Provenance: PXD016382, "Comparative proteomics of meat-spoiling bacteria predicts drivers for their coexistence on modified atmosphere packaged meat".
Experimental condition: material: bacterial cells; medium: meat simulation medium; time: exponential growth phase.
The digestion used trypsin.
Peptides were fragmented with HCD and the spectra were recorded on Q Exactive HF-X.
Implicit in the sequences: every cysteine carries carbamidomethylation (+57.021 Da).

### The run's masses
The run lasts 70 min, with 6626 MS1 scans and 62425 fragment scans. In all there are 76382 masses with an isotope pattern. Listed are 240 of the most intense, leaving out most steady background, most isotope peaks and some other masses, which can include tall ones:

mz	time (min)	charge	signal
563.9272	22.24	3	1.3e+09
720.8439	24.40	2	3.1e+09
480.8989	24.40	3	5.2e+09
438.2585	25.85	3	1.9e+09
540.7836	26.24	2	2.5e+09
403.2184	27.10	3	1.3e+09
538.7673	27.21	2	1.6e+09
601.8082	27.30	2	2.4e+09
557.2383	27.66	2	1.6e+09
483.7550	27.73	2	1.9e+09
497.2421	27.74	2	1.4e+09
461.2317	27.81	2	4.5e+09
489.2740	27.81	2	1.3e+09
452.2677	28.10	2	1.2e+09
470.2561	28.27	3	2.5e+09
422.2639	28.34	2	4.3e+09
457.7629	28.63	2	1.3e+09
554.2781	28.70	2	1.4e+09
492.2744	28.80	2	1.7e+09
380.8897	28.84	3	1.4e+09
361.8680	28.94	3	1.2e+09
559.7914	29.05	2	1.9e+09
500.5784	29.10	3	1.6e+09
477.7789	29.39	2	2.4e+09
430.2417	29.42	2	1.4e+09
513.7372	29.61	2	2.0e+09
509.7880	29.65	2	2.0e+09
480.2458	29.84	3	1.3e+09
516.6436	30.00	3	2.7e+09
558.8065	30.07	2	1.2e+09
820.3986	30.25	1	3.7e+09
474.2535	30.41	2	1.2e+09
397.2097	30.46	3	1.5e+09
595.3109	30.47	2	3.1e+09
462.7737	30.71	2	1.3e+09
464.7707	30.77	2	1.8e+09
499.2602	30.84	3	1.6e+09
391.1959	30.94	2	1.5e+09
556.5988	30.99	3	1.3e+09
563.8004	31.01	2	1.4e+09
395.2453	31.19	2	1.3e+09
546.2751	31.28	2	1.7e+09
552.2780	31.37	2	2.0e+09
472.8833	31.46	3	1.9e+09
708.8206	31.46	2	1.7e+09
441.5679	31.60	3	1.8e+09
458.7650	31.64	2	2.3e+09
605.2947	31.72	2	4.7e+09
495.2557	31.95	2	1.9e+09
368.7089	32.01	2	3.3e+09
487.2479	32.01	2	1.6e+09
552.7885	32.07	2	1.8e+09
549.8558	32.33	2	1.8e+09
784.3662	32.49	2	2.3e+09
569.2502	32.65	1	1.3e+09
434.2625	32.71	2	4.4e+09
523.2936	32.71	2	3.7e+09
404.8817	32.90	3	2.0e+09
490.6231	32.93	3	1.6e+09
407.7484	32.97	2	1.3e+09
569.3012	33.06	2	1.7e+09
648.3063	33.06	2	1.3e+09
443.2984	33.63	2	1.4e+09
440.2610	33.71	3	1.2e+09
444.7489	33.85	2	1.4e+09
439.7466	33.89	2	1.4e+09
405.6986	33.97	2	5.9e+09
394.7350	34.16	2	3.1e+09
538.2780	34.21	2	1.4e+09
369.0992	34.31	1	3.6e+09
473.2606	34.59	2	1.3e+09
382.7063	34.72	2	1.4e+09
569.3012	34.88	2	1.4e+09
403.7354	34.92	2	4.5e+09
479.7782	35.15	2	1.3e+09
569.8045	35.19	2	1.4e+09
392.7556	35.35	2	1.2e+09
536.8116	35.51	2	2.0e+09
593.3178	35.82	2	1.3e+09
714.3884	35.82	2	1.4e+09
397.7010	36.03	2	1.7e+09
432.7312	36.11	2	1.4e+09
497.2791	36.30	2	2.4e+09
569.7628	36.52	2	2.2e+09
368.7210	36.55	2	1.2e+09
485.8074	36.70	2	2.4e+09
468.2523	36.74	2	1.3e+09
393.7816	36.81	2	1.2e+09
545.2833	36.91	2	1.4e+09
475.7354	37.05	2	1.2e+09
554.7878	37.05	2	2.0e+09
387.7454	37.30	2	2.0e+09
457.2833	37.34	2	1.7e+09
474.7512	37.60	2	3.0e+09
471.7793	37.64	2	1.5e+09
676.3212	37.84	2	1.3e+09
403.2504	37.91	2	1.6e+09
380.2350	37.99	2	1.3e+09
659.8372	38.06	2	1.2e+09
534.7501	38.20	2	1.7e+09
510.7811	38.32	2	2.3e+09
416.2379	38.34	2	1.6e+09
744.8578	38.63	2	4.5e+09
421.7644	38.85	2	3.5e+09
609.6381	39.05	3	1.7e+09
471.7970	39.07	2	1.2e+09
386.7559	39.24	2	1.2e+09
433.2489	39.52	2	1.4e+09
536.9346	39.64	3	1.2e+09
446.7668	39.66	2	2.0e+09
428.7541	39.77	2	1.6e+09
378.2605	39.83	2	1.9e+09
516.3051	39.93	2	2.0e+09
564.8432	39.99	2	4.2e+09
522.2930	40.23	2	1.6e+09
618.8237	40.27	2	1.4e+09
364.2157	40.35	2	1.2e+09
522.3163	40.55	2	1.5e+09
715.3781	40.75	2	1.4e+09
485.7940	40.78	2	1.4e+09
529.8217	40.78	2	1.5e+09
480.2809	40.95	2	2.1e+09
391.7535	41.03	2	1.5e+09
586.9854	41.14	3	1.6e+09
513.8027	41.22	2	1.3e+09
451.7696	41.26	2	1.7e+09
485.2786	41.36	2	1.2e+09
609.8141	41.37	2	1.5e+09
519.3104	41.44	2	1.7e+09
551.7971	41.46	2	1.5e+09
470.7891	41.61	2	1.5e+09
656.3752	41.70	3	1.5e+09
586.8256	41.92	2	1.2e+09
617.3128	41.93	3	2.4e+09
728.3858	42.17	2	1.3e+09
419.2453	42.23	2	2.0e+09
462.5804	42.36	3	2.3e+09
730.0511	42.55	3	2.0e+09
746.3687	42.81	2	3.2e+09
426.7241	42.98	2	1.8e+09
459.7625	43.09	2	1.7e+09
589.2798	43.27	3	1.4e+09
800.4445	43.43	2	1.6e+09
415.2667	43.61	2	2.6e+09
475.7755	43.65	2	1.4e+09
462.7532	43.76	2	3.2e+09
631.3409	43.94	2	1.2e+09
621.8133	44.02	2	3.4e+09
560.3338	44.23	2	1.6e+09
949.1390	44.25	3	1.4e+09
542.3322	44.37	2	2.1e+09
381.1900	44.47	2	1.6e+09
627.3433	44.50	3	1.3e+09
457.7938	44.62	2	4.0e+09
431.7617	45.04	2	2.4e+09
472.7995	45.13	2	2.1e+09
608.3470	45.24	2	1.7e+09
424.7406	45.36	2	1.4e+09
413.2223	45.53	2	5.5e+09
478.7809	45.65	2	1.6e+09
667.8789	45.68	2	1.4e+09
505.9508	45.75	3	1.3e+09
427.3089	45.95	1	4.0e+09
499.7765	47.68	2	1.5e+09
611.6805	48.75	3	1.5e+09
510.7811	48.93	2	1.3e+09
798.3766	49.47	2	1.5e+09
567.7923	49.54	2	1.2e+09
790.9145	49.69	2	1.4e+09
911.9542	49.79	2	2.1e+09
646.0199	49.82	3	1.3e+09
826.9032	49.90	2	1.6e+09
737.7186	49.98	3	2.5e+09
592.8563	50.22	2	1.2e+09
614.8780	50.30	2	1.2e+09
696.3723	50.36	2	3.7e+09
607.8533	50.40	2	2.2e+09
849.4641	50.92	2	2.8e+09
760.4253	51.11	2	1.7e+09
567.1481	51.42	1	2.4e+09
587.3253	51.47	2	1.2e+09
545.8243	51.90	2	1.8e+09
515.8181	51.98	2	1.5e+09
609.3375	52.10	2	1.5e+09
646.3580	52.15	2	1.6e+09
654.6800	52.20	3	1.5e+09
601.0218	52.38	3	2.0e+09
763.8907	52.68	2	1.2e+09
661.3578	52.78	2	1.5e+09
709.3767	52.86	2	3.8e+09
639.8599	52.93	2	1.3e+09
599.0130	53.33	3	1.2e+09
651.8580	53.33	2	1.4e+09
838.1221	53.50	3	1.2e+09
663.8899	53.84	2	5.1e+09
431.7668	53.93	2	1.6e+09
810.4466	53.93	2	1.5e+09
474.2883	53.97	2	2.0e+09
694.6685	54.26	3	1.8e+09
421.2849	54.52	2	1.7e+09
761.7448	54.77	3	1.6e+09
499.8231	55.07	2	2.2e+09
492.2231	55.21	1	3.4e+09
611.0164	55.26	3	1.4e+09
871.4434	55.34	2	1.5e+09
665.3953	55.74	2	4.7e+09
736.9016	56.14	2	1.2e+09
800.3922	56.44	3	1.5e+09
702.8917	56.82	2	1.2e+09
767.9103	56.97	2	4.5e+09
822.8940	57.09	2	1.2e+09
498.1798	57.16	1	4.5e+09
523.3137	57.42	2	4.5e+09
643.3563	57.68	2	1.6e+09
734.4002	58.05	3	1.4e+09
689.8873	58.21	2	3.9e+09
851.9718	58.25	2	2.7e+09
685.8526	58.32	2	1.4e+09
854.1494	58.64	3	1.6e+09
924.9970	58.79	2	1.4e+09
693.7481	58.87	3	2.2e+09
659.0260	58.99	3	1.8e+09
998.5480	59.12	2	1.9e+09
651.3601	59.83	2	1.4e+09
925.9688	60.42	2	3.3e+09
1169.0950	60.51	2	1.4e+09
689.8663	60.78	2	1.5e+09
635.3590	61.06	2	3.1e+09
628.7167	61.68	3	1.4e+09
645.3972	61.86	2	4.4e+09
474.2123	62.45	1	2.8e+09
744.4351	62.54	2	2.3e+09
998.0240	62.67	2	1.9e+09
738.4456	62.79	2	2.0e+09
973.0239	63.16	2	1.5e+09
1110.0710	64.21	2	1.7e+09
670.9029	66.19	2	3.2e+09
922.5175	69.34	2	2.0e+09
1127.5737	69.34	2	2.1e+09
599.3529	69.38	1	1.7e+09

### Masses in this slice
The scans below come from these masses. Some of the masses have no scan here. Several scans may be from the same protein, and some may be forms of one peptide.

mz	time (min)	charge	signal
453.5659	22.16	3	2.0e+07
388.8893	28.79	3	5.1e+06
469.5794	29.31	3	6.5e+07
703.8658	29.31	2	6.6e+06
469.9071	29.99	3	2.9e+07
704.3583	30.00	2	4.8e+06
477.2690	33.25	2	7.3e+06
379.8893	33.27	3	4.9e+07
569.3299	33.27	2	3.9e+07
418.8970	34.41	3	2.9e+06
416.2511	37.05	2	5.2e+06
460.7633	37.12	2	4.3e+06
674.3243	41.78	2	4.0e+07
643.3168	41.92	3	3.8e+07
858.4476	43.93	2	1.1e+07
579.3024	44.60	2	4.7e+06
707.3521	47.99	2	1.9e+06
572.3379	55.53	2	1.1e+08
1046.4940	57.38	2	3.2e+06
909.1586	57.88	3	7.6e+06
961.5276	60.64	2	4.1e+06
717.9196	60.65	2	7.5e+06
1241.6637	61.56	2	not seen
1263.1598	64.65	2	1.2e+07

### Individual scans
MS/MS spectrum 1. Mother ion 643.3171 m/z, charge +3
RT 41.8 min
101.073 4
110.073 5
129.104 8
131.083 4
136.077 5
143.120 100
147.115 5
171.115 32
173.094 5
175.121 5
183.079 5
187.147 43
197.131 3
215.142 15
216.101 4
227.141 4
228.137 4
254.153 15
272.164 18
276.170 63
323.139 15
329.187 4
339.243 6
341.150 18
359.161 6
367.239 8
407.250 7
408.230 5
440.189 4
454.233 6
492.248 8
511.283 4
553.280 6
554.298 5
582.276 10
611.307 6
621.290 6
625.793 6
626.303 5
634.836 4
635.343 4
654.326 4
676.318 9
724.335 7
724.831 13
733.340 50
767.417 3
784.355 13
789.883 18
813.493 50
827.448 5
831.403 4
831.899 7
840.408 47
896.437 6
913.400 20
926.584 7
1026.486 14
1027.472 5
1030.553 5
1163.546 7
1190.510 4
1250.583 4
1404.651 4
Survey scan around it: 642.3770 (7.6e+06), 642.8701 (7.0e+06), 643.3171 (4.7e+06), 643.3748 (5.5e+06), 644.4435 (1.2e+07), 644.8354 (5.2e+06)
First choice: not identified

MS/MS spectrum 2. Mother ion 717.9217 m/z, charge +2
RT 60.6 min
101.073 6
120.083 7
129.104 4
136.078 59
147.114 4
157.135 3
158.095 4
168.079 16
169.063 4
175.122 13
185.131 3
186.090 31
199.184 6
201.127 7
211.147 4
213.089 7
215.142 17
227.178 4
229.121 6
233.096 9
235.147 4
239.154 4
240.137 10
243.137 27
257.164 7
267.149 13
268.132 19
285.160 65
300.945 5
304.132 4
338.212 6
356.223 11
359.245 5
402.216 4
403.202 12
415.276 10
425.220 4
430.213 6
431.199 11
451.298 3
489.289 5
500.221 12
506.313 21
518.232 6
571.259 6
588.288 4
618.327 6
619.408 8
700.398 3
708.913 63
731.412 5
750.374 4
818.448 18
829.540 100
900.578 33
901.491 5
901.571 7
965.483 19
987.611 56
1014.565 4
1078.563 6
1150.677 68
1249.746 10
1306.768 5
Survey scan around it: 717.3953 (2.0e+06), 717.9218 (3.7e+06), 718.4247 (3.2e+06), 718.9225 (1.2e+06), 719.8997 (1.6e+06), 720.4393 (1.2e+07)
First choice: QGVYSAPLIFALR (prob. 75%); else QGVYSAPLIFAIR (prob. 25%)
Leucine and isoleucine cannot be told apart here.
Source protein: Polyprenyl synthetase family protein (RAK27_12680, A0AAW9K442)
Peak labels under the best match:
101.073 6 a1
120.083 7 immonium F
129.104 4 none
136.078 59 immonium Y
147.114 4 none
157.135 3 int(AL-CO)
158.095 4 a2
168.079 16 b2-H2O
169.063 4 b2-NH3
175.122 13 y1
185.131 3 int(AL)
186.090 31 b2
199.184 6 int(LI-CO)
201.127 7 none
211.147 4 int(PL)
213.089 7 none
215.142 17 none
227.178 4 int(LI)
229.121 6 none
233.096 9 none
235.147 4 none
239.154 4 none
240.137 10 none
243.137 27 none
257.164 7 a3
267.149 13 b3-H2O
268.132 19 b3-NH3
285.160 65 b3
300.945 5 none
304.132 4 none
338.212 6 none
356.223 11 none
359.245 5 y3
402.216 4 none
403.202 12 none
415.276 10 y7(2+)
425.220 4 none
430.213 6 b4-H2O
431.199 11 b4-NH3
451.298 3 none
489.289 5 y4-NH3
500.221 12 none
506.313 21 y4
518.232 6 b5-NH3
571.259 6 none
588.288 4 b6-H2O
618.327 6 none
619.408 8 none
700.398 3 none
708.913 63 precursor-H2O(2+)
731.412 5 none
750.374 4 none
818.448 18 none
829.540 100 y7
900.578 33 y8
901.491 5 none
901.571 7 none
965.483 19 none
987.611 56 y9
1014.565 4 none
1078.563 6 none
1150.677 68 y10
1249.746 10 y11
1306.768 5 y12

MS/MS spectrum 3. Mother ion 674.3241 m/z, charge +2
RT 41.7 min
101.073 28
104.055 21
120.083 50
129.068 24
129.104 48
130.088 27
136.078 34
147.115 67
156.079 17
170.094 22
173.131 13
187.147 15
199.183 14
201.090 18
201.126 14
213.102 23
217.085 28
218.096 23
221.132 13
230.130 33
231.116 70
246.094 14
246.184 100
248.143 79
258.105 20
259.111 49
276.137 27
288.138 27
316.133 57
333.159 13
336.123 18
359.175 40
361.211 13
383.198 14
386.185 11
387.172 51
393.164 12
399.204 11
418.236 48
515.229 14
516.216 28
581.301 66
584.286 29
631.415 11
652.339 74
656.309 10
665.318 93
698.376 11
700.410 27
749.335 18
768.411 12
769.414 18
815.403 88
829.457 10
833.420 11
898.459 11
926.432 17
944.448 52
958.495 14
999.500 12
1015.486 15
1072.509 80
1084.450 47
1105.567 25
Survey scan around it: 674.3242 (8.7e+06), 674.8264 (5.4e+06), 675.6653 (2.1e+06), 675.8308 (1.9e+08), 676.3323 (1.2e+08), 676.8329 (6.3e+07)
First choice: QFGAEYAYGDVK (prob. 99%)
Source protein: Thioredoxin reductase (trxB, A0AAW9K8Y7)
Peak labels:
101.073 28 a1
104.055 21 none
120.083 50 immonium F
129.068 24 int(GA)
129.104 48 y1-H2O
130.088 27 y1-NH3
136.078 34 immonium Y
147.115 67 y1
156.079 17 none
170.094 22 none
173.131 13 none
187.147 15 none
199.183 14 none
201.090 18 int(AE)
201.126 14 none
213.102 23 none
217.085 28 none
218.096 23 none
221.132 13 none
230.130 33 none
231.116 70 none
246.094 14 none
246.184 100 y2
248.143 79 a2
258.105 20 none
259.111 49 b2-NH3
276.137 27 b2
288.138 27 none
316.133 57 b3-NH3
333.159 13 b3
336.123 18 int(YGD)
359.175 40 none
361.211 13 y3
383.198 14 none
386.185 11 b4-H2O
387.172 51 b4-NH3
393.164 12 none
399.204 11 y7-H2O(2+)
418.236 48 y4
515.229 14 b5-H2O
516.216 28 b5-NH3
581.301 66 y5
584.286 29 none
631.415 11 none
652.339 74 y6
656.309 10 none
665.318 93 precursor-H2O(2+)
698.376 11 none
700.410 27 none
749.335 18 b7-H2O
768.411 12 none
769.414 18 none
815.403 88 y7
829.457 10 none
833.420 11 none
898.459 11 none
926.432 17 y8-H2O
944.448 52 y8
958.495 14 none
999.500 12 none
1015.486 15 y9
1072.509 80 y10
1084.450 47 b10-H2O
1105.567 25 none

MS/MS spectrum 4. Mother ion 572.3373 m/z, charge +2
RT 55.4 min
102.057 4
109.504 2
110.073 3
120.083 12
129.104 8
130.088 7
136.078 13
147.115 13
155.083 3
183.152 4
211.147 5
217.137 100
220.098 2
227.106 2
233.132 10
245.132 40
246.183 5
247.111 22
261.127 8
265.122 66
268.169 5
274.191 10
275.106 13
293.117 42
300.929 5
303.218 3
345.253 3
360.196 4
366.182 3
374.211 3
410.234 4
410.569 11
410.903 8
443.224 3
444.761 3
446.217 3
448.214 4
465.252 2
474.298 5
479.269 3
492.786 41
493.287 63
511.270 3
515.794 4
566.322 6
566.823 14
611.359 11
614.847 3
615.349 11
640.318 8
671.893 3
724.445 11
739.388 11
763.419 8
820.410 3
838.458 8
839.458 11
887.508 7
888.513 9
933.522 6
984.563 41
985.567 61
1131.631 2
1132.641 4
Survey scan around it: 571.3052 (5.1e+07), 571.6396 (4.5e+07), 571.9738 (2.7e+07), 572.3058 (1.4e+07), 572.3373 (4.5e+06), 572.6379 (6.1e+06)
First choice: LPGIFAVGDVR (prob. 65%); else IPGIFAVGDVR (prob. 25%)
Leucine and isoleucine cannot be told apart here.
Source protein: Thioredoxin reductase (trxB, A0AAW9K8Y7)
Peak labels under the best match:
102.057 4 none
109.504 2 none
110.073 3 none
120.083 12 immonium F
129.104 8 none
130.088 7 none
136.078 13 none
147.115 13 none
155.083 3 none
183.152 4 a2
211.147 5 b2
217.137 100 none
220.098 2 none
227.106 2 none
233.132 10 none
245.132 40 none
246.183 5 none
247.111 22 none
261.127 8 none
265.122 66 none
268.169 5 b3
274.191 10 y2
275.106 13 none
293.117 42 none
300.929 5 none
303.218 3 none
345.253 3 none
360.196 4 none
366.182 3 none
374.211 3 none
410.234 4 none
410.569 11 none
410.903 8 none
443.224 3 none
444.761 3 none
446.217 3 none
448.214 4 none
465.252 2 none
474.298 5 none
479.269 3 none
492.786 41 none
493.287 63 none
511.270 3 none
515.794 4 y10(2+)
566.322 6 none
566.823 14 none
611.359 11 none
614.847 3 none
615.349 11 none
640.318 8 none
671.893 3 none
724.445 11 none
739.388 11 none
763.419 8 y7
820.410 3 none
838.458 8 none
839.458 11 none
887.508 7 none
888.513 9 none
933.522 6 y9
984.563 41 none
985.567 61 none
1131.631 2 none
1132.641 4 none

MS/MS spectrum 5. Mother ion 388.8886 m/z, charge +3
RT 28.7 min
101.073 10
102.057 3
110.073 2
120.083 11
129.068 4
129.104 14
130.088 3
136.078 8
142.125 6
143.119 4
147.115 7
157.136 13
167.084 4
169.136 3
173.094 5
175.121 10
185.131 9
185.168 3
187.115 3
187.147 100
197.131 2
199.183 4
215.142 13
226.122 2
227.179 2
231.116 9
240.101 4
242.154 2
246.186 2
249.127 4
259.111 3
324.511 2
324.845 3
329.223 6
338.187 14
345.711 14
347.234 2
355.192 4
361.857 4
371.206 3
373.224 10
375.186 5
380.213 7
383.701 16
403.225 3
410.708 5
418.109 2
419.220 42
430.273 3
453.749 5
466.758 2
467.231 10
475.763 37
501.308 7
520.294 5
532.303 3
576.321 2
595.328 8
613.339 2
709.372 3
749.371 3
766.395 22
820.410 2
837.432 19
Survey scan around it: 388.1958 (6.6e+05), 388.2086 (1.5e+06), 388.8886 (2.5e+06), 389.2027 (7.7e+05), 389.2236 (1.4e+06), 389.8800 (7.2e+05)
First choice: TIIAGNKEYR (prob. 99%)
Source protein: Thioredoxin reductase (trxB, A0AAW9K8Y7)
Peak labels:
101.073 10 int(AG-CO)
102.057 3 immonium E
110.073 2 none
120.083 11 none
129.068 4 int(AG)
129.104 14 none
130.088 3 none
136.078 8 immonium Y
142.125 6 none
143.119 4 none
147.115 7 none
157.136 13 int(IA-CO)
167.084 4 none
169.136 3 none
173.094 5 none
175.121 10 y1
185.131 9 int(IA)
185.168 3 none
187.115 3 none
187.147 100 a2
197.131 2 b2-H2O
199.183 4 int(II-CO)
215.142 13 b2
226.122 2 none
227.179 2 int(II)
231.116 9 none
240.101 4 none
242.154 2 int(IAG)
246.186 2 none
249.127 4 none
259.111 3 none
324.511 2 none
324.845 3 none
329.223 6 none
338.187 14 y2
345.711 14 none
347.234 2 none
355.192 4 y5(2+)
361.857 4 none
371.206 3 int(AGNK)
373.224 10 none
375.186 5 y6-NH3(2+)
380.213 7 none
383.701 16 y6(2+)
403.225 3 none
410.708 5 y7-NH3(2+)
418.109 2 none
419.220 42 y7(2+)
430.273 3 none
453.749 5 none
466.758 2 y8-H2O(2+)
467.231 10 y3
475.763 37 y8(2+)
501.308 7 none
520.294 5 none
532.303 3 y9(2+)
576.321 2 none
595.328 8 y4
613.339 2 none
709.372 3 y5
749.371 3 y6-NH3
766.395 22 y6
820.410 2 y7-NH3
837.432 19 y7

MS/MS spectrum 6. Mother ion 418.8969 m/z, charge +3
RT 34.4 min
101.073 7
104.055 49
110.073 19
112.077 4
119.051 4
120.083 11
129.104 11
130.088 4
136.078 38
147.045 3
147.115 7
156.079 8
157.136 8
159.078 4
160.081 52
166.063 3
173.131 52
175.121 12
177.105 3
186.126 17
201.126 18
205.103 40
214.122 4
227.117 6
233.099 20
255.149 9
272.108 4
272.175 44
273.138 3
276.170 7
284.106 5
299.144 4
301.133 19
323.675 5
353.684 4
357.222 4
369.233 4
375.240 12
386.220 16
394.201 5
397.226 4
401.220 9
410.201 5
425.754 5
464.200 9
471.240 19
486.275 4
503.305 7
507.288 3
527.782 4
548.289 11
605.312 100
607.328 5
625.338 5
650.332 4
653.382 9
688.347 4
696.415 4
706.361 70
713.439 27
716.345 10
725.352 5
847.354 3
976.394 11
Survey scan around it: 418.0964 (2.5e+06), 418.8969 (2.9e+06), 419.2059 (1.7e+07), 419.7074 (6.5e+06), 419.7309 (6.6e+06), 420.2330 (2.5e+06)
First choice: TVIPGHFGQGNK (prob. 90%)
Source protein: MBL fold hydrolase (RAK27_11655, A0AAW9JUT2)
Peak labels:
101.073 7 immonium Q
104.055 49 none
110.073 19 immonium H
112.077 4 none
119.051 4 none
120.083 11 immonium F
129.104 11 y1-H2O
130.088 4 y1-NH3
136.078 38 none
147.045 3 none
147.115 7 y1
156.079 8 none
157.136 8 none
159.078 4 none
160.081 52 none
166.063 3 none
173.131 52 a2
175.121 12 none
177.105 3 none
186.126 17 none
201.126 18 b2
205.103 40 none
214.122 4 none
227.117 6 none
233.099 20 none
255.149 9 none
272.108 4 none
272.175 44 none
273.138 3 none
276.170 7 none
284.106 5 none
299.144 4 none
301.133 19 none
323.675 5 none
353.684 4 none
357.222 4 none
369.233 4 none
375.240 12 none
386.220 16 none
394.201 5 y7(2+)
397.226 4 none
401.220 9 none
410.201 5 none
425.754 5 none
464.200 9 none
471.240 19 y9(2+)
486.275 4 none
503.305 7 none
507.288 3 none
527.782 4 y10(2+)
548.289 11 none
605.312 100 none
607.328 5 none
625.338 5 none
650.332 4 y6
653.382 9 none
688.347 4 none
696.415 4 none
706.361 70 none
713.439 27 none
716.345 10 none
725.352 5 none
847.354 3 none
976.394 11 none

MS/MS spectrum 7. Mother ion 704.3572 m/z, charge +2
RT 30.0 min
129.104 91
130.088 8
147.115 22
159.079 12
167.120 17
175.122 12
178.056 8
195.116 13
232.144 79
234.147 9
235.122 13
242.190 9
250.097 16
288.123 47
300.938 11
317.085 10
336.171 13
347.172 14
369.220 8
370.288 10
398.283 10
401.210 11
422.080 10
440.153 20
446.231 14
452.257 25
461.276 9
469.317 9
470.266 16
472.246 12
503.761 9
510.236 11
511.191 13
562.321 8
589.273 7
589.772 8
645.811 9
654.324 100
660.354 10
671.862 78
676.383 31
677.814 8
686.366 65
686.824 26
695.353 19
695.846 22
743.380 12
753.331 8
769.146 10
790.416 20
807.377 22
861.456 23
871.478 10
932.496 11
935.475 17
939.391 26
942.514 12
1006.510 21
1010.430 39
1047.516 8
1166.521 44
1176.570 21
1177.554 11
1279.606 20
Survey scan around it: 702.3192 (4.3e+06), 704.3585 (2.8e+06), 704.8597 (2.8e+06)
First choice: KLGVAGENEYN[+0.9840]GR (prob. 99%)
Source protein: Thioredoxin reductase (trxB, A0AAW9K8Y7)
Peak labels:
129.104 91 none
130.088 8 none
147.115 22 none
159.079 12 none
167.120 17 none
175.122 12 y1
178.056 8 none
195.116 13 none
232.144 79 y2
234.147 9 none
235.122 13 none
242.190 9 b2
250.097 16 none
288.123 47 none
300.938 11 none
317.085 10 none
336.171 13 none
347.172 14 y3
369.220 8 none
370.288 10 a4
398.283 10 b4
401.210 11 none
422.080 10 none
440.153 20 none
446.231 14 none
452.257 25 none
461.276 9 none
469.317 9 b5
470.266 16 none
472.246 12 none
503.761 9 none
510.236 11 y4
511.191 13 none
562.321 8 none
589.273 7 none
589.772 8 none
645.811 9 none
654.324 100 none
660.354 10 none
671.862 78 none
676.383 31 none
677.814 8 none
686.366 65 none
686.824 26 none
695.353 19 precursor-H2O(2+)
695.846 22 precursor-NH3(2+)
743.380 12 none
753.331 8 y6
769.146 10 none
790.416 20 none
807.377 22 none
861.456 23 none
871.478 10 none
932.496 11 none
935.475 17 none
939.391 26 y8
942.514 12 none
1006.510 21 none
1010.430 39 y9
1047.516 8 none
1166.521 44 y11
1176.570 21 b11
1177.554 11 none
1279.606 20 y12

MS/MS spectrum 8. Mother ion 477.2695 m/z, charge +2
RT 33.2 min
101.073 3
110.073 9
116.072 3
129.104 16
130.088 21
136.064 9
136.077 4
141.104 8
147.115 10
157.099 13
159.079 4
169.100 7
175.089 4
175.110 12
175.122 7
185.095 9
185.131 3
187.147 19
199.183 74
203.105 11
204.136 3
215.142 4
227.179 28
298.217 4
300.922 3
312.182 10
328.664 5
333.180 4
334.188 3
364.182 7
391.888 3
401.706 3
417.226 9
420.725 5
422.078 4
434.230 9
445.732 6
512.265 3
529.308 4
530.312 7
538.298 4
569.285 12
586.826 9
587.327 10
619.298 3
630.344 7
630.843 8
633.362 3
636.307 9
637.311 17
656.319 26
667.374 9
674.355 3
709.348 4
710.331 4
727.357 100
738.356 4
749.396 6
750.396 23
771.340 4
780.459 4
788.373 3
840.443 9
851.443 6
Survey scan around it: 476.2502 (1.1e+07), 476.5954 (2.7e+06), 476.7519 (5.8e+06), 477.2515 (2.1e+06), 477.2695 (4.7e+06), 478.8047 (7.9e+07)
First choice: IIASGAEHR (prob. 99%)
Source protein: Thioredoxin reductase (trxB, A0AAW9K8Y7)
Peak labels:
101.073 3 none
110.073 9 immonium H
116.072 3 none
129.104 16 none
130.088 21 none
136.064 9 none
136.077 4 none
141.104 8 none
147.115 10 none
157.099 13 none
159.079 4 int(AS)
169.100 7 none
175.089 4 none
175.110 12 none
175.122 7 y1
185.095 9 none
185.131 3 int(IA)
187.147 19 none
199.183 74 a2
203.105 11 none
204.136 3 none
215.142 4 none
227.179 28 b2
298.217 4 b3
300.922 3 none
312.182 10 y2
328.664 5 y6(2+)
333.180 4 none
334.188 3 none
364.182 7 y7(2+)
391.888 3 none
401.706 3 none
417.226 9 none
420.725 5 y8(2+)
422.078 4 none
434.230 9 none
445.732 6 none
512.265 3 y4
529.308 4 none
530.312 7 none
538.298 4 none
569.285 12 y5
586.826 9 none
587.327 10 none
619.298 3 none
630.344 7 none
630.843 8 none
633.362 3 none
636.307 9 none
637.311 17 none
656.319 26 y6
667.374 9 none
674.355 3 none
709.348 4 y7-H2O
710.331 4 y7-NH3
727.357 100 y7
738.356 4 none
749.396 6 none
750.396 23 none
771.340 4 none
780.459 4 none
788.373 3 none
840.443 9 y8
851.443 6 none

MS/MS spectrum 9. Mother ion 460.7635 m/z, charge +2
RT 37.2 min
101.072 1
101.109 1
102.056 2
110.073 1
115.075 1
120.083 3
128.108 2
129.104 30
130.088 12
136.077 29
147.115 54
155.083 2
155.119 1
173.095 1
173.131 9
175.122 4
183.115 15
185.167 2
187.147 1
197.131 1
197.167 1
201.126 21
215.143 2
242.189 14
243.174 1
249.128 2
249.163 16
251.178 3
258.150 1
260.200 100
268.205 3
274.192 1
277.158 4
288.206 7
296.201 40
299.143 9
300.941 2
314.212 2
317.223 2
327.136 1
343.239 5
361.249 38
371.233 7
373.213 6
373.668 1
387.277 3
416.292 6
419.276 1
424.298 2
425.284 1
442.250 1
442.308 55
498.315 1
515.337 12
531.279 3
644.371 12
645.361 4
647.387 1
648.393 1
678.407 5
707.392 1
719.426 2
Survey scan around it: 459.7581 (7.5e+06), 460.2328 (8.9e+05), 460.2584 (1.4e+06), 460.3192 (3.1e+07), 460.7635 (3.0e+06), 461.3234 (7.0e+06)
First choice: YILASPEK (prob. 95%)
Source protein: Ribonucleoside hydrolase RihC (rihC, A0AAW9K686)
Peak labels:
101.072 1 none
101.109 1 immonium K
102.056 2 immonium E
110.073 1 none
115.075 1 none
120.083 3 none
128.108 2 none
129.104 30 y1-H2O
130.088 12 y1-NH3
136.077 29 immonium Y
147.115 54 y1
155.083 2 none
155.119 1 none
173.095 1 none
173.131 9 none
175.122 4 none
183.115 15 none
185.167 2 none
187.147 1 none
197.131 1 none
197.167 1 none
201.126 21 none
215.143 2 none
242.189 14 none
243.174 1 none
249.128 2 none
249.163 16 a2
251.178 3 none
258.150 1 y2-H2O
260.200 100 none
268.205 3 none
274.192 1 none
277.158 4 b2
288.206 7 none
296.201 40 none
299.143 9 none
300.941 2 none
314.212 2 none
317.223 2 none
327.136 1 none
343.239 5 none
361.249 38 none
371.233 7 none
373.213 6 y3
373.668 1 none
387.277 3 none
416.292 6 none
419.276 1 none
424.298 2 none
425.284 1 none
442.250 1 none
442.308 55 none
498.315 1 none
515.337 12 none
531.279 3 y5
644.371 12 y6
645.361 4 b6
647.387 1 none
648.393 1 none
678.407 5 none
707.392 1 none
719.426 2 none

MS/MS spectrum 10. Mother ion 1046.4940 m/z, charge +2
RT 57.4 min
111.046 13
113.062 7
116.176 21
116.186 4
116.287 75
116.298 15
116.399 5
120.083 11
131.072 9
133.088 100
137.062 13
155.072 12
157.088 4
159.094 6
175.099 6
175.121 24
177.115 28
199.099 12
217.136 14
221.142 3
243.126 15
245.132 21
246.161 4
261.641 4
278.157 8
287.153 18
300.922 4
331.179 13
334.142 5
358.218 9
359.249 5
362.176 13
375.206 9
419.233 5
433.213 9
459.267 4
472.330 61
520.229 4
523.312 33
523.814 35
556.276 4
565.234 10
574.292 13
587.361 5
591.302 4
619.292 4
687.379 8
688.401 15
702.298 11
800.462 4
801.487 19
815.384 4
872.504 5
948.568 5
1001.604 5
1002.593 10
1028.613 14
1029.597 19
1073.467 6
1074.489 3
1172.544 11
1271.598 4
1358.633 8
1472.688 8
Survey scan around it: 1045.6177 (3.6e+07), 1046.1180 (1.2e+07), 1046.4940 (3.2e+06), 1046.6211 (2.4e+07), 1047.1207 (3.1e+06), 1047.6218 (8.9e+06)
First choice: VDFAWNSVVEEIHGDDMK with an M+1 precursor (prob. 90%)
Source protein: Thioredoxin reductase (trxB, A0AAW9K8Y7)
Peak labels:
111.046 13 none
113.062 7 none
116.176 21 none
116.186 4 none
116.287 75 none
116.298 15 none
116.399 5 none
120.083 11 immonium F
131.072 9 none
133.088 100 none
137.062 13 none
155.072 12 none
157.088 4 none
159.094 6 immonium W
175.099 6 none
175.121 24 none
177.115 28 none
199.099 12 none
217.136 14 none
221.142 3 none
243.126 15 none
245.132 21 none
246.161 4 none
261.641 4 none
278.157 8 y2
287.153 18 none
300.922 4 none
331.179 13 none
334.142 5 none
358.218 9 none
359.249 5 none
362.176 13 b3
375.206 9 none
419.233 5 none
433.213 9 b4
459.267 4 none
472.330 61 none
520.229 4 none
523.312 33 none
523.814 35 none
556.276 4 none
565.234 10 y5
574.292 13 none
587.361 5 none
591.302 4 a5
619.292 4 b5
687.379 8 none
688.401 15 none
702.298 11 y6
800.462 4 none
801.487 19 none
815.384 4 y7
872.504 5 none
948.568 5 none
1001.604 5 none
1002.593 10 none
1028.613 14 none
1029.597 19 none
1073.467 6 y9
1074.489 3 none
1172.544 11 y10
1271.598 4 y11
1358.633 8 y12
1472.688 8 y13

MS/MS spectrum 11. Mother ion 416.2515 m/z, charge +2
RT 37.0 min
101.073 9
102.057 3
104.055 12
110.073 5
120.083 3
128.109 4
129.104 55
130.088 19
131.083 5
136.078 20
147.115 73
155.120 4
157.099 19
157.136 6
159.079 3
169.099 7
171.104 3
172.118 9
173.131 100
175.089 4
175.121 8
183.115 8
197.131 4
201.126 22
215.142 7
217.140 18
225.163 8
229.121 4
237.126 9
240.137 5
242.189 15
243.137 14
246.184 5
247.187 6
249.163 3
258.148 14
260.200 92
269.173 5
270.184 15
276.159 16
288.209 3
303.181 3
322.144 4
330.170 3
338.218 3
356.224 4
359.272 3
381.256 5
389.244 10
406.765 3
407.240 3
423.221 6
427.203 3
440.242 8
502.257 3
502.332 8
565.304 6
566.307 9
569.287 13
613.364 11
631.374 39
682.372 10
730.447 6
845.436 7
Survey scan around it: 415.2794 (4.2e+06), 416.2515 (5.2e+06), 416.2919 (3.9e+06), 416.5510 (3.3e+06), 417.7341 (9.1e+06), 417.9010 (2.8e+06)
First choice: TVELIEK (prob. 99%)
Source protein: Polyprenyl synthetase family protein (RAK27_12680, A0AAW9K442)
Peak labels:
101.073 9 none
102.057 3 immonium E
104.055 12 none
110.073 5 none
120.083 3 none
128.109 4 none
129.104 55 y1-H2O
130.088 19 y1-NH3
131.083 5 none
136.078 20 none
147.115 73 y1
155.120 4 none
157.099 19 none
157.136 6 none
159.079 3 none
169.099 7 none
171.104 3 none
172.118 9 none
173.131 100 a2
175.089 4 none
175.121 8 none
183.115 8 b2-H2O
197.131 4 none
201.126 22 b2
215.142 7 int(EL-CO)
217.140 18 none
225.163 8 none
229.121 4 int(VE)
237.126 9 none
240.137 5 none
242.189 15 none
243.137 14 int(EL)
246.184 5 none
247.187 6 none
249.163 3 none
258.148 14 y2-H2O
260.200 92 none
269.173 5 none
270.184 15 none
276.159 16 y2
288.209 3 none
303.181 3 none
322.144 4 none
330.170 3 b3
338.218 3 none
356.224 4 int(ELI)
359.272 3 none
381.256 5 none
389.244 10 y3
406.765 3 none
407.240 3 precursor-H2O(2+)
423.221 6 none
427.203 3 none
440.242 8 none
502.257 3 none
502.332 8 y4
565.304 6 none
566.307 9 none
569.287 13 none
613.364 11 y5-H2O
631.374 39 y5
682.372 10 none
730.447 6 y6
845.436 7 none
Probably co-isolated: MLSAYIEHQR, 3+, precursor 416.55. Ions: 175.121 is y1, 303.181 is y2, 440.242 is y3, 569.287 is y4, 682.372 is y5, 845.436 is y6

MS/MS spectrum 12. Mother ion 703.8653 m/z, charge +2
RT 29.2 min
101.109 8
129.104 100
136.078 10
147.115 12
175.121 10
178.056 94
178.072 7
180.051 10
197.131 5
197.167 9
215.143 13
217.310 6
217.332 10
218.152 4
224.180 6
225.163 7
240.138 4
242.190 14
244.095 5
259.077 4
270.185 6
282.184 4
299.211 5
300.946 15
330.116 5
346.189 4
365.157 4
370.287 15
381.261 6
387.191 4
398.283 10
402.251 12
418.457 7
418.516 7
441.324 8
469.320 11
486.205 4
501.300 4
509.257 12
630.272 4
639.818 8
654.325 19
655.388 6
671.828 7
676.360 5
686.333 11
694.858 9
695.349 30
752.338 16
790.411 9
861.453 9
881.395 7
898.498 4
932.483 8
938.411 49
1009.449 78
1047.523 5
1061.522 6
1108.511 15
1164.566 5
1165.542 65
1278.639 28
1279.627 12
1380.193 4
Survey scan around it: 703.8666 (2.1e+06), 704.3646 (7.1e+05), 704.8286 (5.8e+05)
Against scan 7, the neutral mass is about 0.98 Da lighter. The peaks in common include that scan's b2, b4, b5 and y1. Shifted by that mass: that scan's y3 to 346.189, y4 to 509.257, y6 to 752.338, y8 to 938.411, y9 to 1009.449.
First choice: KLGVAGENEYNGR (prob. 99%)
Source protein: Thioredoxin reductase (trxB, A0AAW9K8Y7)
Peak labels:
101.109 8 a1
129.104 100 none
136.078 10 immonium Y
147.115 12 none
175.121 10 y1
178.056 94 none
178.072 7 none
180.051 10 none
197.131 5 none
197.167 9 none
215.143 13 none
217.310 6 none
217.332 10 none
218.152 4 none
224.180 6 b2-H2O
225.163 7 b2-NH3
240.138 4 none
242.190 14 b2
244.095 5 int(EN)
259.077 4 none
270.185 6 int(LGV)
282.184 4 b3-NH3
299.211 5 b3
300.946 15 none
330.116 5 none
346.189 4 y3
365.157 4 none
370.287 15 a4
381.261 6 b4-NH3
387.191 4 none
398.283 10 b4
402.251 12 none
418.457 7 none
418.516 7 none
441.324 8 a5
469.320 11 b5
486.205 4 none
501.300 4 none
509.257 12 y4
630.272 4 none
639.818 8 y12(2+)
654.325 19 none
655.388 6 b7
671.828 7 none
676.360 5 none
686.333 11 none
694.858 9 precursor-H2O(2+)
695.349 30 precursor-NH3(2+)
752.338 16 y6
790.411 9 none
861.453 9 none
881.395 7 y7
898.498 4 none
932.483 8 none
938.411 49 y8
1009.449 78 y9
1047.523 5 none
1061.522 6 none
1108.511 15 y10
1164.566 5 none
1165.542 65 y11
1278.639 28 y12
1279.627 12 none
1380.193 4 none

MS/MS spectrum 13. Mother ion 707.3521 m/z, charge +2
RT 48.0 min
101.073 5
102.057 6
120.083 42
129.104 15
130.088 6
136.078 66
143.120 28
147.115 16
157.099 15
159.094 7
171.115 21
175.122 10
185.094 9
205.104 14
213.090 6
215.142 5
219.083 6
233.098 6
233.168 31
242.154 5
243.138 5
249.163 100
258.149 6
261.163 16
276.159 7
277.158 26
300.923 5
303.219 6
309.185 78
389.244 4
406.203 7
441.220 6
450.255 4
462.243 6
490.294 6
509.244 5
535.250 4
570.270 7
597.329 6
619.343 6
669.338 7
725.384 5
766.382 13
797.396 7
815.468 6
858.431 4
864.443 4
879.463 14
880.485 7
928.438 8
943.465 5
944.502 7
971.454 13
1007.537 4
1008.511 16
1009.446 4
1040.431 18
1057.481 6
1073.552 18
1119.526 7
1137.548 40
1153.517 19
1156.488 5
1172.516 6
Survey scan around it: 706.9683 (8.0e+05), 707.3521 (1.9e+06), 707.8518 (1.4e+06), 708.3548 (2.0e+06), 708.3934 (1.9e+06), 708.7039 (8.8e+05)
First choice: YIEELM[+15.9949]ETLEK (prob. 99%)
Source protein: Thioredoxin reductase (trxB, A0AAW9K8Y7)
Peak labels:
101.073 5 none
102.057 6 immonium E
120.083 42 none
129.104 15 y1-H2O
130.088 6 y1-NH3
136.078 66 immonium Y
143.120 28 none
147.115 16 y1
157.099 15 none
159.094 7 none
171.115 21 none
175.122 10 none
185.094 9 none
205.104 14 none
213.090 6 none
215.142 5 none
219.083 6 none
233.098 6 none
233.168 31 none
242.154 5 none
243.138 5 none
249.163 100 a2
258.149 6 y2-H2O
261.163 16 none
276.159 7 y2
277.158 26 b2
300.923 5 none
303.219 6 none
309.185 78 none
389.244 4 y3
406.203 7 b3
441.220 6 none
450.255 4 none
462.243 6 none
490.294 6 y4
509.244 5 none
535.250 4 b4
570.270 7 none
597.329 6 none
619.343 6 y5
669.338 7 none
725.384 5 none
766.382 13 y6
797.396 7 none
815.468 6 none
858.431 4 none
864.443 4 none
879.463 14 y7
880.485 7 none
928.438 8 none
943.465 5 none
944.502 7 y8-CH4SO
971.454 13 none
1007.537 4 none
1008.511 16 y8
1009.446 4 none
1040.431 18 none
1057.481 6 none
1073.552 18 y9-CH4SO
1119.526 7 none
1137.548 40 y9
1153.517 19 none
1156.488 5 none
1172.516 6 none

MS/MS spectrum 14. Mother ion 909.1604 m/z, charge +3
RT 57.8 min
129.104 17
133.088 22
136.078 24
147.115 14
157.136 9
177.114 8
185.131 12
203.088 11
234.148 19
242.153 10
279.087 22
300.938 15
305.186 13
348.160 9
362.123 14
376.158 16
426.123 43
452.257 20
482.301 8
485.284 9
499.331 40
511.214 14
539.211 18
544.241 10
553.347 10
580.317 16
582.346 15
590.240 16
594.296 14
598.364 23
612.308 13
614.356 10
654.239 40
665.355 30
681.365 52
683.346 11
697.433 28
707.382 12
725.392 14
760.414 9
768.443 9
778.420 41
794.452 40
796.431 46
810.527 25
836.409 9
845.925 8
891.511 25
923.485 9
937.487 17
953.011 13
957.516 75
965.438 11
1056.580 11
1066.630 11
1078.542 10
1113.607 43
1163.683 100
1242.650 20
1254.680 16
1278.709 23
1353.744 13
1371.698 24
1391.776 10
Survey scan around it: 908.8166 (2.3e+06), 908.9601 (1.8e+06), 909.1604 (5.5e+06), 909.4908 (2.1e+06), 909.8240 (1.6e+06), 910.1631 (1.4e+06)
First choice: NKELIVIGGGDSAVEEGVYLTQFASK with an M+1 precursor (prob. 99%)
Source protein: Thioredoxin reductase (trxB, A0AAW9K8Y7)
Peak labels:
129.104 17 y1-H2O
133.088 22 none
136.078 24 immonium Y
147.115 14 y1
157.136 9 none
177.114 8 none
185.131 12 none
203.088 11 none
234.148 19 y2
242.153 10 none
279.087 22 none
300.938 15 none
305.186 13 y3
348.160 9 none
362.123 14 none
376.158 16 none
426.123 43 none
452.257 20 y4
482.301 8 none
485.284 9 none
499.331 40 none
511.214 14 none
539.211 18 none
544.241 10 none
553.347 10 none
580.317 16 y5
582.346 15 none
590.240 16 none
594.296 14 none
598.364 23 b5
612.308 13 none
614.356 10 none
654.239 40 none
665.355 30 none
681.365 52 y6
683.346 11 none
697.433 28 b6
707.382 12 none
725.392 14 none
760.414 9 none
768.443 9 none
778.420 41 none
794.452 40 y7
796.431 46 none
810.527 25 b7
836.409 9 none
845.925 8 none
891.511 25 none
923.485 9 none
937.487 17 none
953.011 13 none
957.516 75 y8
965.438 11 none
1056.580 11 y9
1066.630 11 none
1078.542 10 none
1113.607 43 y10
1163.683 100 none
1242.650 20 y11
1254.680 16 b13
1278.709 23 none
1353.744 13 b14
1371.698 24 y12
1391.776 10 none

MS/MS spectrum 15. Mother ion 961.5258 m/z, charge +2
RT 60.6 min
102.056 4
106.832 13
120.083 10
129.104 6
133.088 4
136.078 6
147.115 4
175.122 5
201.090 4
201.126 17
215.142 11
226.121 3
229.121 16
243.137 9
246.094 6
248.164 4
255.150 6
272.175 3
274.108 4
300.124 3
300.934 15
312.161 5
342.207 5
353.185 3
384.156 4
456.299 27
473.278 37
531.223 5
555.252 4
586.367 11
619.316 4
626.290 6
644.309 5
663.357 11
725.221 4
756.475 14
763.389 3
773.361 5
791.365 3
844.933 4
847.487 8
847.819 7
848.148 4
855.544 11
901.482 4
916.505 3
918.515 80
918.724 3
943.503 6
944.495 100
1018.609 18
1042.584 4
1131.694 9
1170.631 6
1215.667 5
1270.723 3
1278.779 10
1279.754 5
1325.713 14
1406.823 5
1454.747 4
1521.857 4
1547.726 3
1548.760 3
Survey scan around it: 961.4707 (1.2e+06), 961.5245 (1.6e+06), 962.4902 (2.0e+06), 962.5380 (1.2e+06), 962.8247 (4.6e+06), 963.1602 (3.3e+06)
First choice: EISADGAFIYVGILPQTK (prob. 90%)
Source protein: Thioredoxin reductase (trxB, A0AAW9K8Y7)
Peak labels:
102.056 4 a1
106.832 13 none
120.083 10 immonium F
129.104 6 y1-H2O
133.088 4 none
136.078 6 immonium Y
147.115 4 y1
175.122 5 none
201.090 4 none
201.126 17 none
215.142 11 a2
226.121 3 none
229.121 16 none
243.137 9 b2
246.094 6 none
248.164 4 y2
255.150 6 none
272.175 3 none
274.108 4 int(SAD)
300.124 3 none
300.934 15 none
312.161 5 b3-H2O
342.207 5 none
353.185 3 none
384.156 4 none
456.299 27 none
473.278 37 y4
531.223 5 none
555.252 4 b6-H2O
586.367 11 y5
619.316 4 none
626.290 6 b7-H2O
644.309 5 none
663.357 11 none
725.221 4 none
756.475 14 y7
763.389 3 none
773.361 5 b8-H2O
791.365 3 b8
844.933 4 none
847.487 8 none
847.819 7 none
848.148 4 none
855.544 11 y8
901.482 4 none
916.505 3 none
918.515 80 none
918.724 3 none
943.503 6 none
944.495 100 none
1018.609 18 y9
1042.584 4 none
1131.694 9 y10
1170.631 6 none
1215.667 5 none
1270.723 3 none
1278.779 10 none
1279.754 5 none
1325.713 14 none
1406.823 5 y13
1454.747 4 none
1521.857 4 y14
1547.726 3 none
1548.760 3 none

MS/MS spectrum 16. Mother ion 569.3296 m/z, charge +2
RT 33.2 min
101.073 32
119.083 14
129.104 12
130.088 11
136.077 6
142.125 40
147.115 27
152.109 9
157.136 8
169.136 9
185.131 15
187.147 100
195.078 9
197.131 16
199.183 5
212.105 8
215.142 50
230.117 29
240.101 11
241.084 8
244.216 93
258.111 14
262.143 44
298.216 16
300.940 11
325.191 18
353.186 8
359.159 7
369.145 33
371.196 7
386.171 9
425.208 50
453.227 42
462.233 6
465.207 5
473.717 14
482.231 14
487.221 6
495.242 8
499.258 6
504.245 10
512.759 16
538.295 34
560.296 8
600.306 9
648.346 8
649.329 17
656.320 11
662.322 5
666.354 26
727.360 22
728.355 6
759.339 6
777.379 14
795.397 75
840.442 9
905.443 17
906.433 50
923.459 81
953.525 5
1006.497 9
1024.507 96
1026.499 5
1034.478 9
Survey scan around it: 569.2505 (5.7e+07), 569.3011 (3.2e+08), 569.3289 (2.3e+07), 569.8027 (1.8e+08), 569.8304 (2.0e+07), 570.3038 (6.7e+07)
Compared with scan 8, this peptide measures about 184.12 Da heavier. The two peak together, so the shorter may have broken off the longer in the ion source. Shared peaks include that scan's y6, y7 and y8.
First choice: AIIIASGAEHR (prob. 90%)
Source protein: Thioredoxin reductase (trxB, A0AAW9K8Y7)
Peak labels:
101.073 32 none
119.083 14 none
129.104 12 none
130.088 11 none
136.077 6 none
142.125 40 none
147.115 27 none
152.109 9 none
157.136 8 a2
169.136 9 none
185.131 15 b2
187.147 100 none
195.078 9 none
197.131 16 none
199.183 5 none
212.105 8 none
215.142 50 none
230.117 29 none
240.101 11 none
241.084 8 none
244.216 93 none
258.111 14 none
262.143 44 none
298.216 16 b3
300.940 11 none
325.191 18 none
353.186 8 none
359.159 7 none
369.145 33 none
371.196 7 none
386.171 9 none
425.208 50 none
453.227 42 none
462.233 6 none
465.207 5 none
473.717 14 none
482.231 14 none
487.221 6 none
495.242 8 y4-NH3
499.258 6 none
504.245 10 none
512.759 16 none
538.295 34 none
560.296 8 none
600.306 9 none
648.346 8 none
649.329 17 none
656.320 11 y6
662.322 5 none
666.354 26 none
727.360 22 y7
728.355 6 none
759.339 6 none
777.379 14 none
795.397 75 none
840.442 9 y8
905.443 17 none
906.433 50 none
923.459 81 none
953.525 5 y9
1006.497 9 none
1024.507 96 none
1026.499 5 none
1034.478 9 none
Probably co-isolated: ITQEQLYDK, 2+, precursor 569.30. Ions: 147.115 is y1, 215.142 is b2, 262.143 is y2, 425.208 is y3, 538.295 is y4, 600.306 is b5, 666.354 is y5, 795.397 is y6, 923.459 is y7, 1024.507 is y8

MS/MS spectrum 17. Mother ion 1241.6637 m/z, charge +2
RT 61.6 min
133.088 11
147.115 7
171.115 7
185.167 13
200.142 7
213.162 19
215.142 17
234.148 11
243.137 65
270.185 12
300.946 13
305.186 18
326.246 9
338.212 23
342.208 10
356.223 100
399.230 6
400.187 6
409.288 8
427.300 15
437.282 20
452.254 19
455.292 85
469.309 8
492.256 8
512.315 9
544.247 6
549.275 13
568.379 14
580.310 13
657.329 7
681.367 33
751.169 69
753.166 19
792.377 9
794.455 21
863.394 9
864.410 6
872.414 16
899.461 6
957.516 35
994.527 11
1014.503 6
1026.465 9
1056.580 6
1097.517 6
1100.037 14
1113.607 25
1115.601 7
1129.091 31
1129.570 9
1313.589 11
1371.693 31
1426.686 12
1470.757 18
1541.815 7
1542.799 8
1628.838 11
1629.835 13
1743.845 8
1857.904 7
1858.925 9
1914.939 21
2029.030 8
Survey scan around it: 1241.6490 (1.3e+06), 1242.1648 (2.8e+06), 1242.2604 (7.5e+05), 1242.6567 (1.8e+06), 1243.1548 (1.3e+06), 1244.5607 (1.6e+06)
First choice: ELIVIGGGDSAVEEGVYLTQFASK (prob. 90%)
Source protein: Thioredoxin reductase (trxB, A0AAW9K8Y7)
Peak labels:
133.088 11 none
147.115 7 y1
171.115 7 int(IG)
185.167 13 int(IV-CO)
200.142 7 none
213.162 19 int(IV)
215.142 17 a2
234.148 11 y2
243.137 65 b2
270.185 12 int(VIG)
300.946 13 none
305.186 18 y3
326.246 9 int(LIV)
338.212 23 b3-H2O
342.208 10 none
356.223 100 b3
399.230 6 none
400.187 6 none
409.288 8 none
427.300 15 a4
437.282 20 b4-H2O
452.254 19 y4
455.292 85 b4
469.309 8 none
492.256 8 none
512.315 9 none
544.247 6 none
549.275 13 none
568.379 14 b5
580.310 13 y5
657.329 7 none
681.367 33 y6
751.169 69 none
753.166 19 none
792.377 9 none
794.455 21 y7
863.394 9 none
864.410 6 none
872.414 16 none
899.461 6 none
957.516 35 y8
994.527 11 b11-H2O
1014.503 6 y20(2+)
1026.465 9 none
1056.580 6 y9
1097.517 6 none
1100.037 14 none
1113.607 25 y10
1115.601 7 none
1129.091 31 none
1129.570 9 none
1313.589 11 none
1371.693 31 y12
1426.686 12 none
1470.757 18 y13
1541.815 7 y14
1542.799 8 none
1628.838 11 y15
1629.835 13 y15 13C
1743.845 8 y16
1857.904 7 y18
1858.925 9 none
1914.939 21 y19
2029.030 8 none

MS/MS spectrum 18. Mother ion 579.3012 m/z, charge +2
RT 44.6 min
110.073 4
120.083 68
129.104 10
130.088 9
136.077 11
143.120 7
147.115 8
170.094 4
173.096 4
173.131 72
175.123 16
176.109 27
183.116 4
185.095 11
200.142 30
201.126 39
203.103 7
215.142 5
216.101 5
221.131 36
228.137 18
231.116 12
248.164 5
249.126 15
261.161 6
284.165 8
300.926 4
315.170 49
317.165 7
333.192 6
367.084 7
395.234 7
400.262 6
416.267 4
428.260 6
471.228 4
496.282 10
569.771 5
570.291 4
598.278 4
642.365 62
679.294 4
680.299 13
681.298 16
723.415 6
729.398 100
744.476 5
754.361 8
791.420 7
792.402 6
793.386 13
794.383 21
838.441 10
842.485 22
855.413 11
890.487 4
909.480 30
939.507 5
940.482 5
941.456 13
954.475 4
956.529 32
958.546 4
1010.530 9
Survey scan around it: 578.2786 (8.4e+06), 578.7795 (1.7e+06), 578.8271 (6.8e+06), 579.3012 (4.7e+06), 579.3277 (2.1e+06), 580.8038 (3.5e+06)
First choice: FTADNITFTK (prob. 99%)
Source protein: MBL fold hydrolase (RAK27_11655, A0AAW9JUT2)
Peak labels:
110.073 4 none
120.083 68 immonium F
129.104 10 y1-H2O
130.088 9 y1-NH3
136.077 11 none
143.120 7 none
147.115 8 y1
170.094 4 none
173.096 4 none
173.131 72 none
175.123 16 none
176.109 27 none
183.116 4 none
185.095 11 none
200.142 30 none
201.126 39 none
203.103 7 none
215.142 5 none
216.101 5 none
221.131 36 a2
228.137 18 none
231.116 12 b2-H2O
248.164 5 y2
249.126 15 b2
261.161 6 none
284.165 8 none
300.926 4 none
315.170 49 none
317.165 7 none
333.192 6 none
367.084 7 none
395.234 7 y3
400.262 6 none
416.267 4 none
428.260 6 none
471.228 4 none
496.282 10 y4
569.771 5 none
570.291 4 none
598.278 4 none
642.365 62 none
679.294 4 none
680.299 13 none
681.298 16 none
723.415 6 y6
729.398 100 none
744.476 5 none
754.361 8 none
791.420 7 none
792.402 6 none
793.386 13 none
794.383 21 none
838.441 10 y7
842.485 22 none
855.413 11 none
890.487 4 none
909.480 30 y8
939.507 5 none
940.482 5 none
941.456 13 none
954.475 4 none
956.529 32 none
958.546 4 none
1010.530 9 y9

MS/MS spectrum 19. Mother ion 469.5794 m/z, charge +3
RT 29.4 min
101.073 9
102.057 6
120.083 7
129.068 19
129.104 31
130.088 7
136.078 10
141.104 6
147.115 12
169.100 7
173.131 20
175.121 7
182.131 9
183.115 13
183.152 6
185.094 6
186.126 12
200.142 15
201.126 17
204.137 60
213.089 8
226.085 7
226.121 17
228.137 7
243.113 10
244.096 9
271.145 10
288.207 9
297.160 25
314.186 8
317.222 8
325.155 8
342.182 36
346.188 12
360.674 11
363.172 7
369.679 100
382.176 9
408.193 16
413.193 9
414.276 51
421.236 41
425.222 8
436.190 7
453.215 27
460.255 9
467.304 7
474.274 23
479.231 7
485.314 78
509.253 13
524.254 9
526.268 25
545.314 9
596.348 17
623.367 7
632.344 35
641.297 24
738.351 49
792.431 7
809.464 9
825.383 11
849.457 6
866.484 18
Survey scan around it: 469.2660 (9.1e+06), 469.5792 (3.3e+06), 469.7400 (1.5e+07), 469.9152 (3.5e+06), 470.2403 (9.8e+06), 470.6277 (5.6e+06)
The same neutral mass as scan 12, in a different charge state and at about the same time. The peaks in common include scan 12's y1, y3 and y4.
First choice: KLGVAGENEYNGR (prob. 90%)
Source protein: Thioredoxin reductase (trxB, A0AAW9K8Y7)
Peak labels:
101.073 9 none
102.057 6 none
120.083 7 none
129.068 19 none
129.104 31 none
130.088 7 none
136.078 10 immonium Y
141.104 6 b3-H2O(2+)
147.115 12 none
169.100 7 none
173.131 20 none
175.121 7 y1
182.131 9 none
183.115 13 none
183.152 6 none
185.094 6 none
186.126 12 none
200.142 15 none
201.126 17 none
204.137 60 none
213.089 8 none
226.085 7 none
226.121 17 none
228.137 7 none
243.113 10 none
244.096 9 none
271.145 10 none
288.207 9 none
297.160 25 none
314.186 8 none
317.222 8 none
325.155 8 none
342.182 36 none
346.188 12 y3
360.674 11 none
363.172 7 none
369.679 100 none
382.176 9 none
408.193 16 none
413.193 9 none
414.276 51 none
421.236 41 none
425.222 8 none
436.190 7 none
453.215 27 none
460.255 9 none
467.304 7 none
474.274 23 none
479.231 7 none
485.314 78 none
509.253 13 y4
524.254 9 none
526.268 25 none
545.314 9 none
596.348 17 none
623.367 7 none
632.344 35 none
641.297 24 none
738.351 49 none
792.431 7 none
809.464 9 none
825.383 11 none
849.457 6 none
866.484 18 none

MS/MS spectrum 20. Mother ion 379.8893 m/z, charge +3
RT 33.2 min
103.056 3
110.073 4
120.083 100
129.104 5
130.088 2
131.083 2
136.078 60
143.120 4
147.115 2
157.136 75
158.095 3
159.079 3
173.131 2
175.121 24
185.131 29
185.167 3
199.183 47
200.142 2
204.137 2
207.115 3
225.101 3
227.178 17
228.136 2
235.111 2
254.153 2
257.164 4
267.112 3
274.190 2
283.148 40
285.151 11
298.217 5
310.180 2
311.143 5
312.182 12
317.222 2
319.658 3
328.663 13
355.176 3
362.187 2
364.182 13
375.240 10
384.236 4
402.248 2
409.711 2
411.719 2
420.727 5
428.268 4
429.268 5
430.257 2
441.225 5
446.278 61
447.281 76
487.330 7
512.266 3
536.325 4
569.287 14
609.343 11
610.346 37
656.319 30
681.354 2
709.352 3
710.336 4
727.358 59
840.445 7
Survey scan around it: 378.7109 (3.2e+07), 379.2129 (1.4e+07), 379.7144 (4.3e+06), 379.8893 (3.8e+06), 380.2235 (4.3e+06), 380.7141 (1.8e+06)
Same neutral mass as scan 16, in a different charge state and at about the same time. The peaks in common include scan 16's b2, b3, y6, y7 and y8.
First choice: AIIIASGAEHR (prob. 99%)
Source protein: Thioredoxin reductase (trxB, A0AAW9K8Y7)
Peak labels:
103.056 3 none
110.073 4 immonium H
120.083 100 none
129.104 5 none
130.088 2 none
131.083 2 none
136.078 60 none
143.120 4 none
147.115 2 none
157.136 75 a2
158.095 3 y1-NH3
159.079 3 none
173.131 2 none
175.121 24 y1
185.131 29 b2
185.167 3 none
199.183 47 none
200.142 2 none
204.137 2 none
207.115 3 none
225.101 3 none
227.178 17 none
228.136 2 none
235.111 2 none
254.153 2 none
257.164 4 none
267.112 3 none
274.190 2 none
283.148 40 none
285.151 11 y5(2+)
298.217 5 b3
310.180 2 none
311.143 5 none
312.182 12 y2
317.222 2 none
319.658 3 y6-H2O(2+)
328.663 13 y6(2+)
355.176 3 y7-H2O(2+)
362.187 2 none
364.182 13 y7(2+)
375.240 10 none
384.236 4 none
402.248 2 none
409.711 2 none
411.719 2 y8-H2O(2+)
420.727 5 y8(2+)
428.268 4 none
429.268 5 none
430.257 2 none
441.225 5 y3
446.278 61 none
447.281 76 none
487.330 7 none
512.266 3 y4
536.325 4 none
569.287 14 y5
609.343 11 none
610.346 37 none
656.319 30 y6
681.354 2 none
709.352 3 y7-H2O
710.336 4 y7-NH3
727.358 59 y7
840.445 7 y8

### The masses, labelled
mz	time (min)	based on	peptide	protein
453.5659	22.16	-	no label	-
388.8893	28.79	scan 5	TIIAGNKEYR	trxB
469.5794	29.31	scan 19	KLGVAGENEYNGR	trxB
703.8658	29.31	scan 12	KLGVAGENEYNGR	trxB
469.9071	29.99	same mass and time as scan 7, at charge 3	KLGVAGENEYN[+0.9840]GR	trxB
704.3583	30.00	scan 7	KLGVAGENEYN[+0.9840]GR	trxB
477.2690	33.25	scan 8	IIASGAEHR	trxB
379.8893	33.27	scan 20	AIIIASGAEHR	trxB
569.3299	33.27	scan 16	AIIIASGAEHR	trxB
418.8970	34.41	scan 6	TVIPGHFGQGNK	MBL fold hydrolase (A0AAW9JUT2)
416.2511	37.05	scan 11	TVELIEK	Polyprenyl synthetase family protein (A0AAW9K442)
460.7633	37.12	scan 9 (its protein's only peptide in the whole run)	YILASPEK	rihC (rests on one peptide)
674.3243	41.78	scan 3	QFGAEYAYGDVK	trxB
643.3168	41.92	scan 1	no label	-
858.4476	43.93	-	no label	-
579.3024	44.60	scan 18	FTADNITFTK	MBL fold hydrolase (A0AAW9JUT2)
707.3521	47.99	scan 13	YIEELM[+15.9949]ETLEK	trxB
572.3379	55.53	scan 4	LPGIFAVGDVR (I or L uncertain)	trxB
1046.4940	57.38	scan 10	VDFAWNSVVEEIHGDDMK with an M+1 precursor	trxB
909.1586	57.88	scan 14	NKELIVIGGGDSAVEEGVYLTQFASK with an M+1 precursor	trxB
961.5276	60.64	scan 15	EISADGAFIYVGILPQTK	trxB
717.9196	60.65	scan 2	QGVYSAPLIFALR (I or L uncertain)	Polyprenyl synthetase family protein (A0AAW9K442)
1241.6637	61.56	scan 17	ELIVIGGGDSAVEEGVYLTQFASK	trxB
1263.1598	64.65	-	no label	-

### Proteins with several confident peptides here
- Scans 2 and 11: 2 peptides of Polyprenyl synthetase family protein (RAK27_12680, A0AAW9K442). These scans cover residues 20-26 and 238-250 of its 326 residues.
- Scans 3, 4, 5, 7, 8, 10, 12, 13, 14, 15, 16, 17, 19 and 20: 11 peptides of Thioredoxin reductase (trxB, A0AAW9K8Y7). These scans cover residues 75-86, 96-105, 108-131, 146-171, 197-214, 230-247, 271-281 and 305-315 of its 315 residues.
- Scans 6 and 18: 2 peptides of MBL fold hydrolase (RAK27_11655, A0AAW9JUT2). These scans cover residues 246-267 of its 316 residues.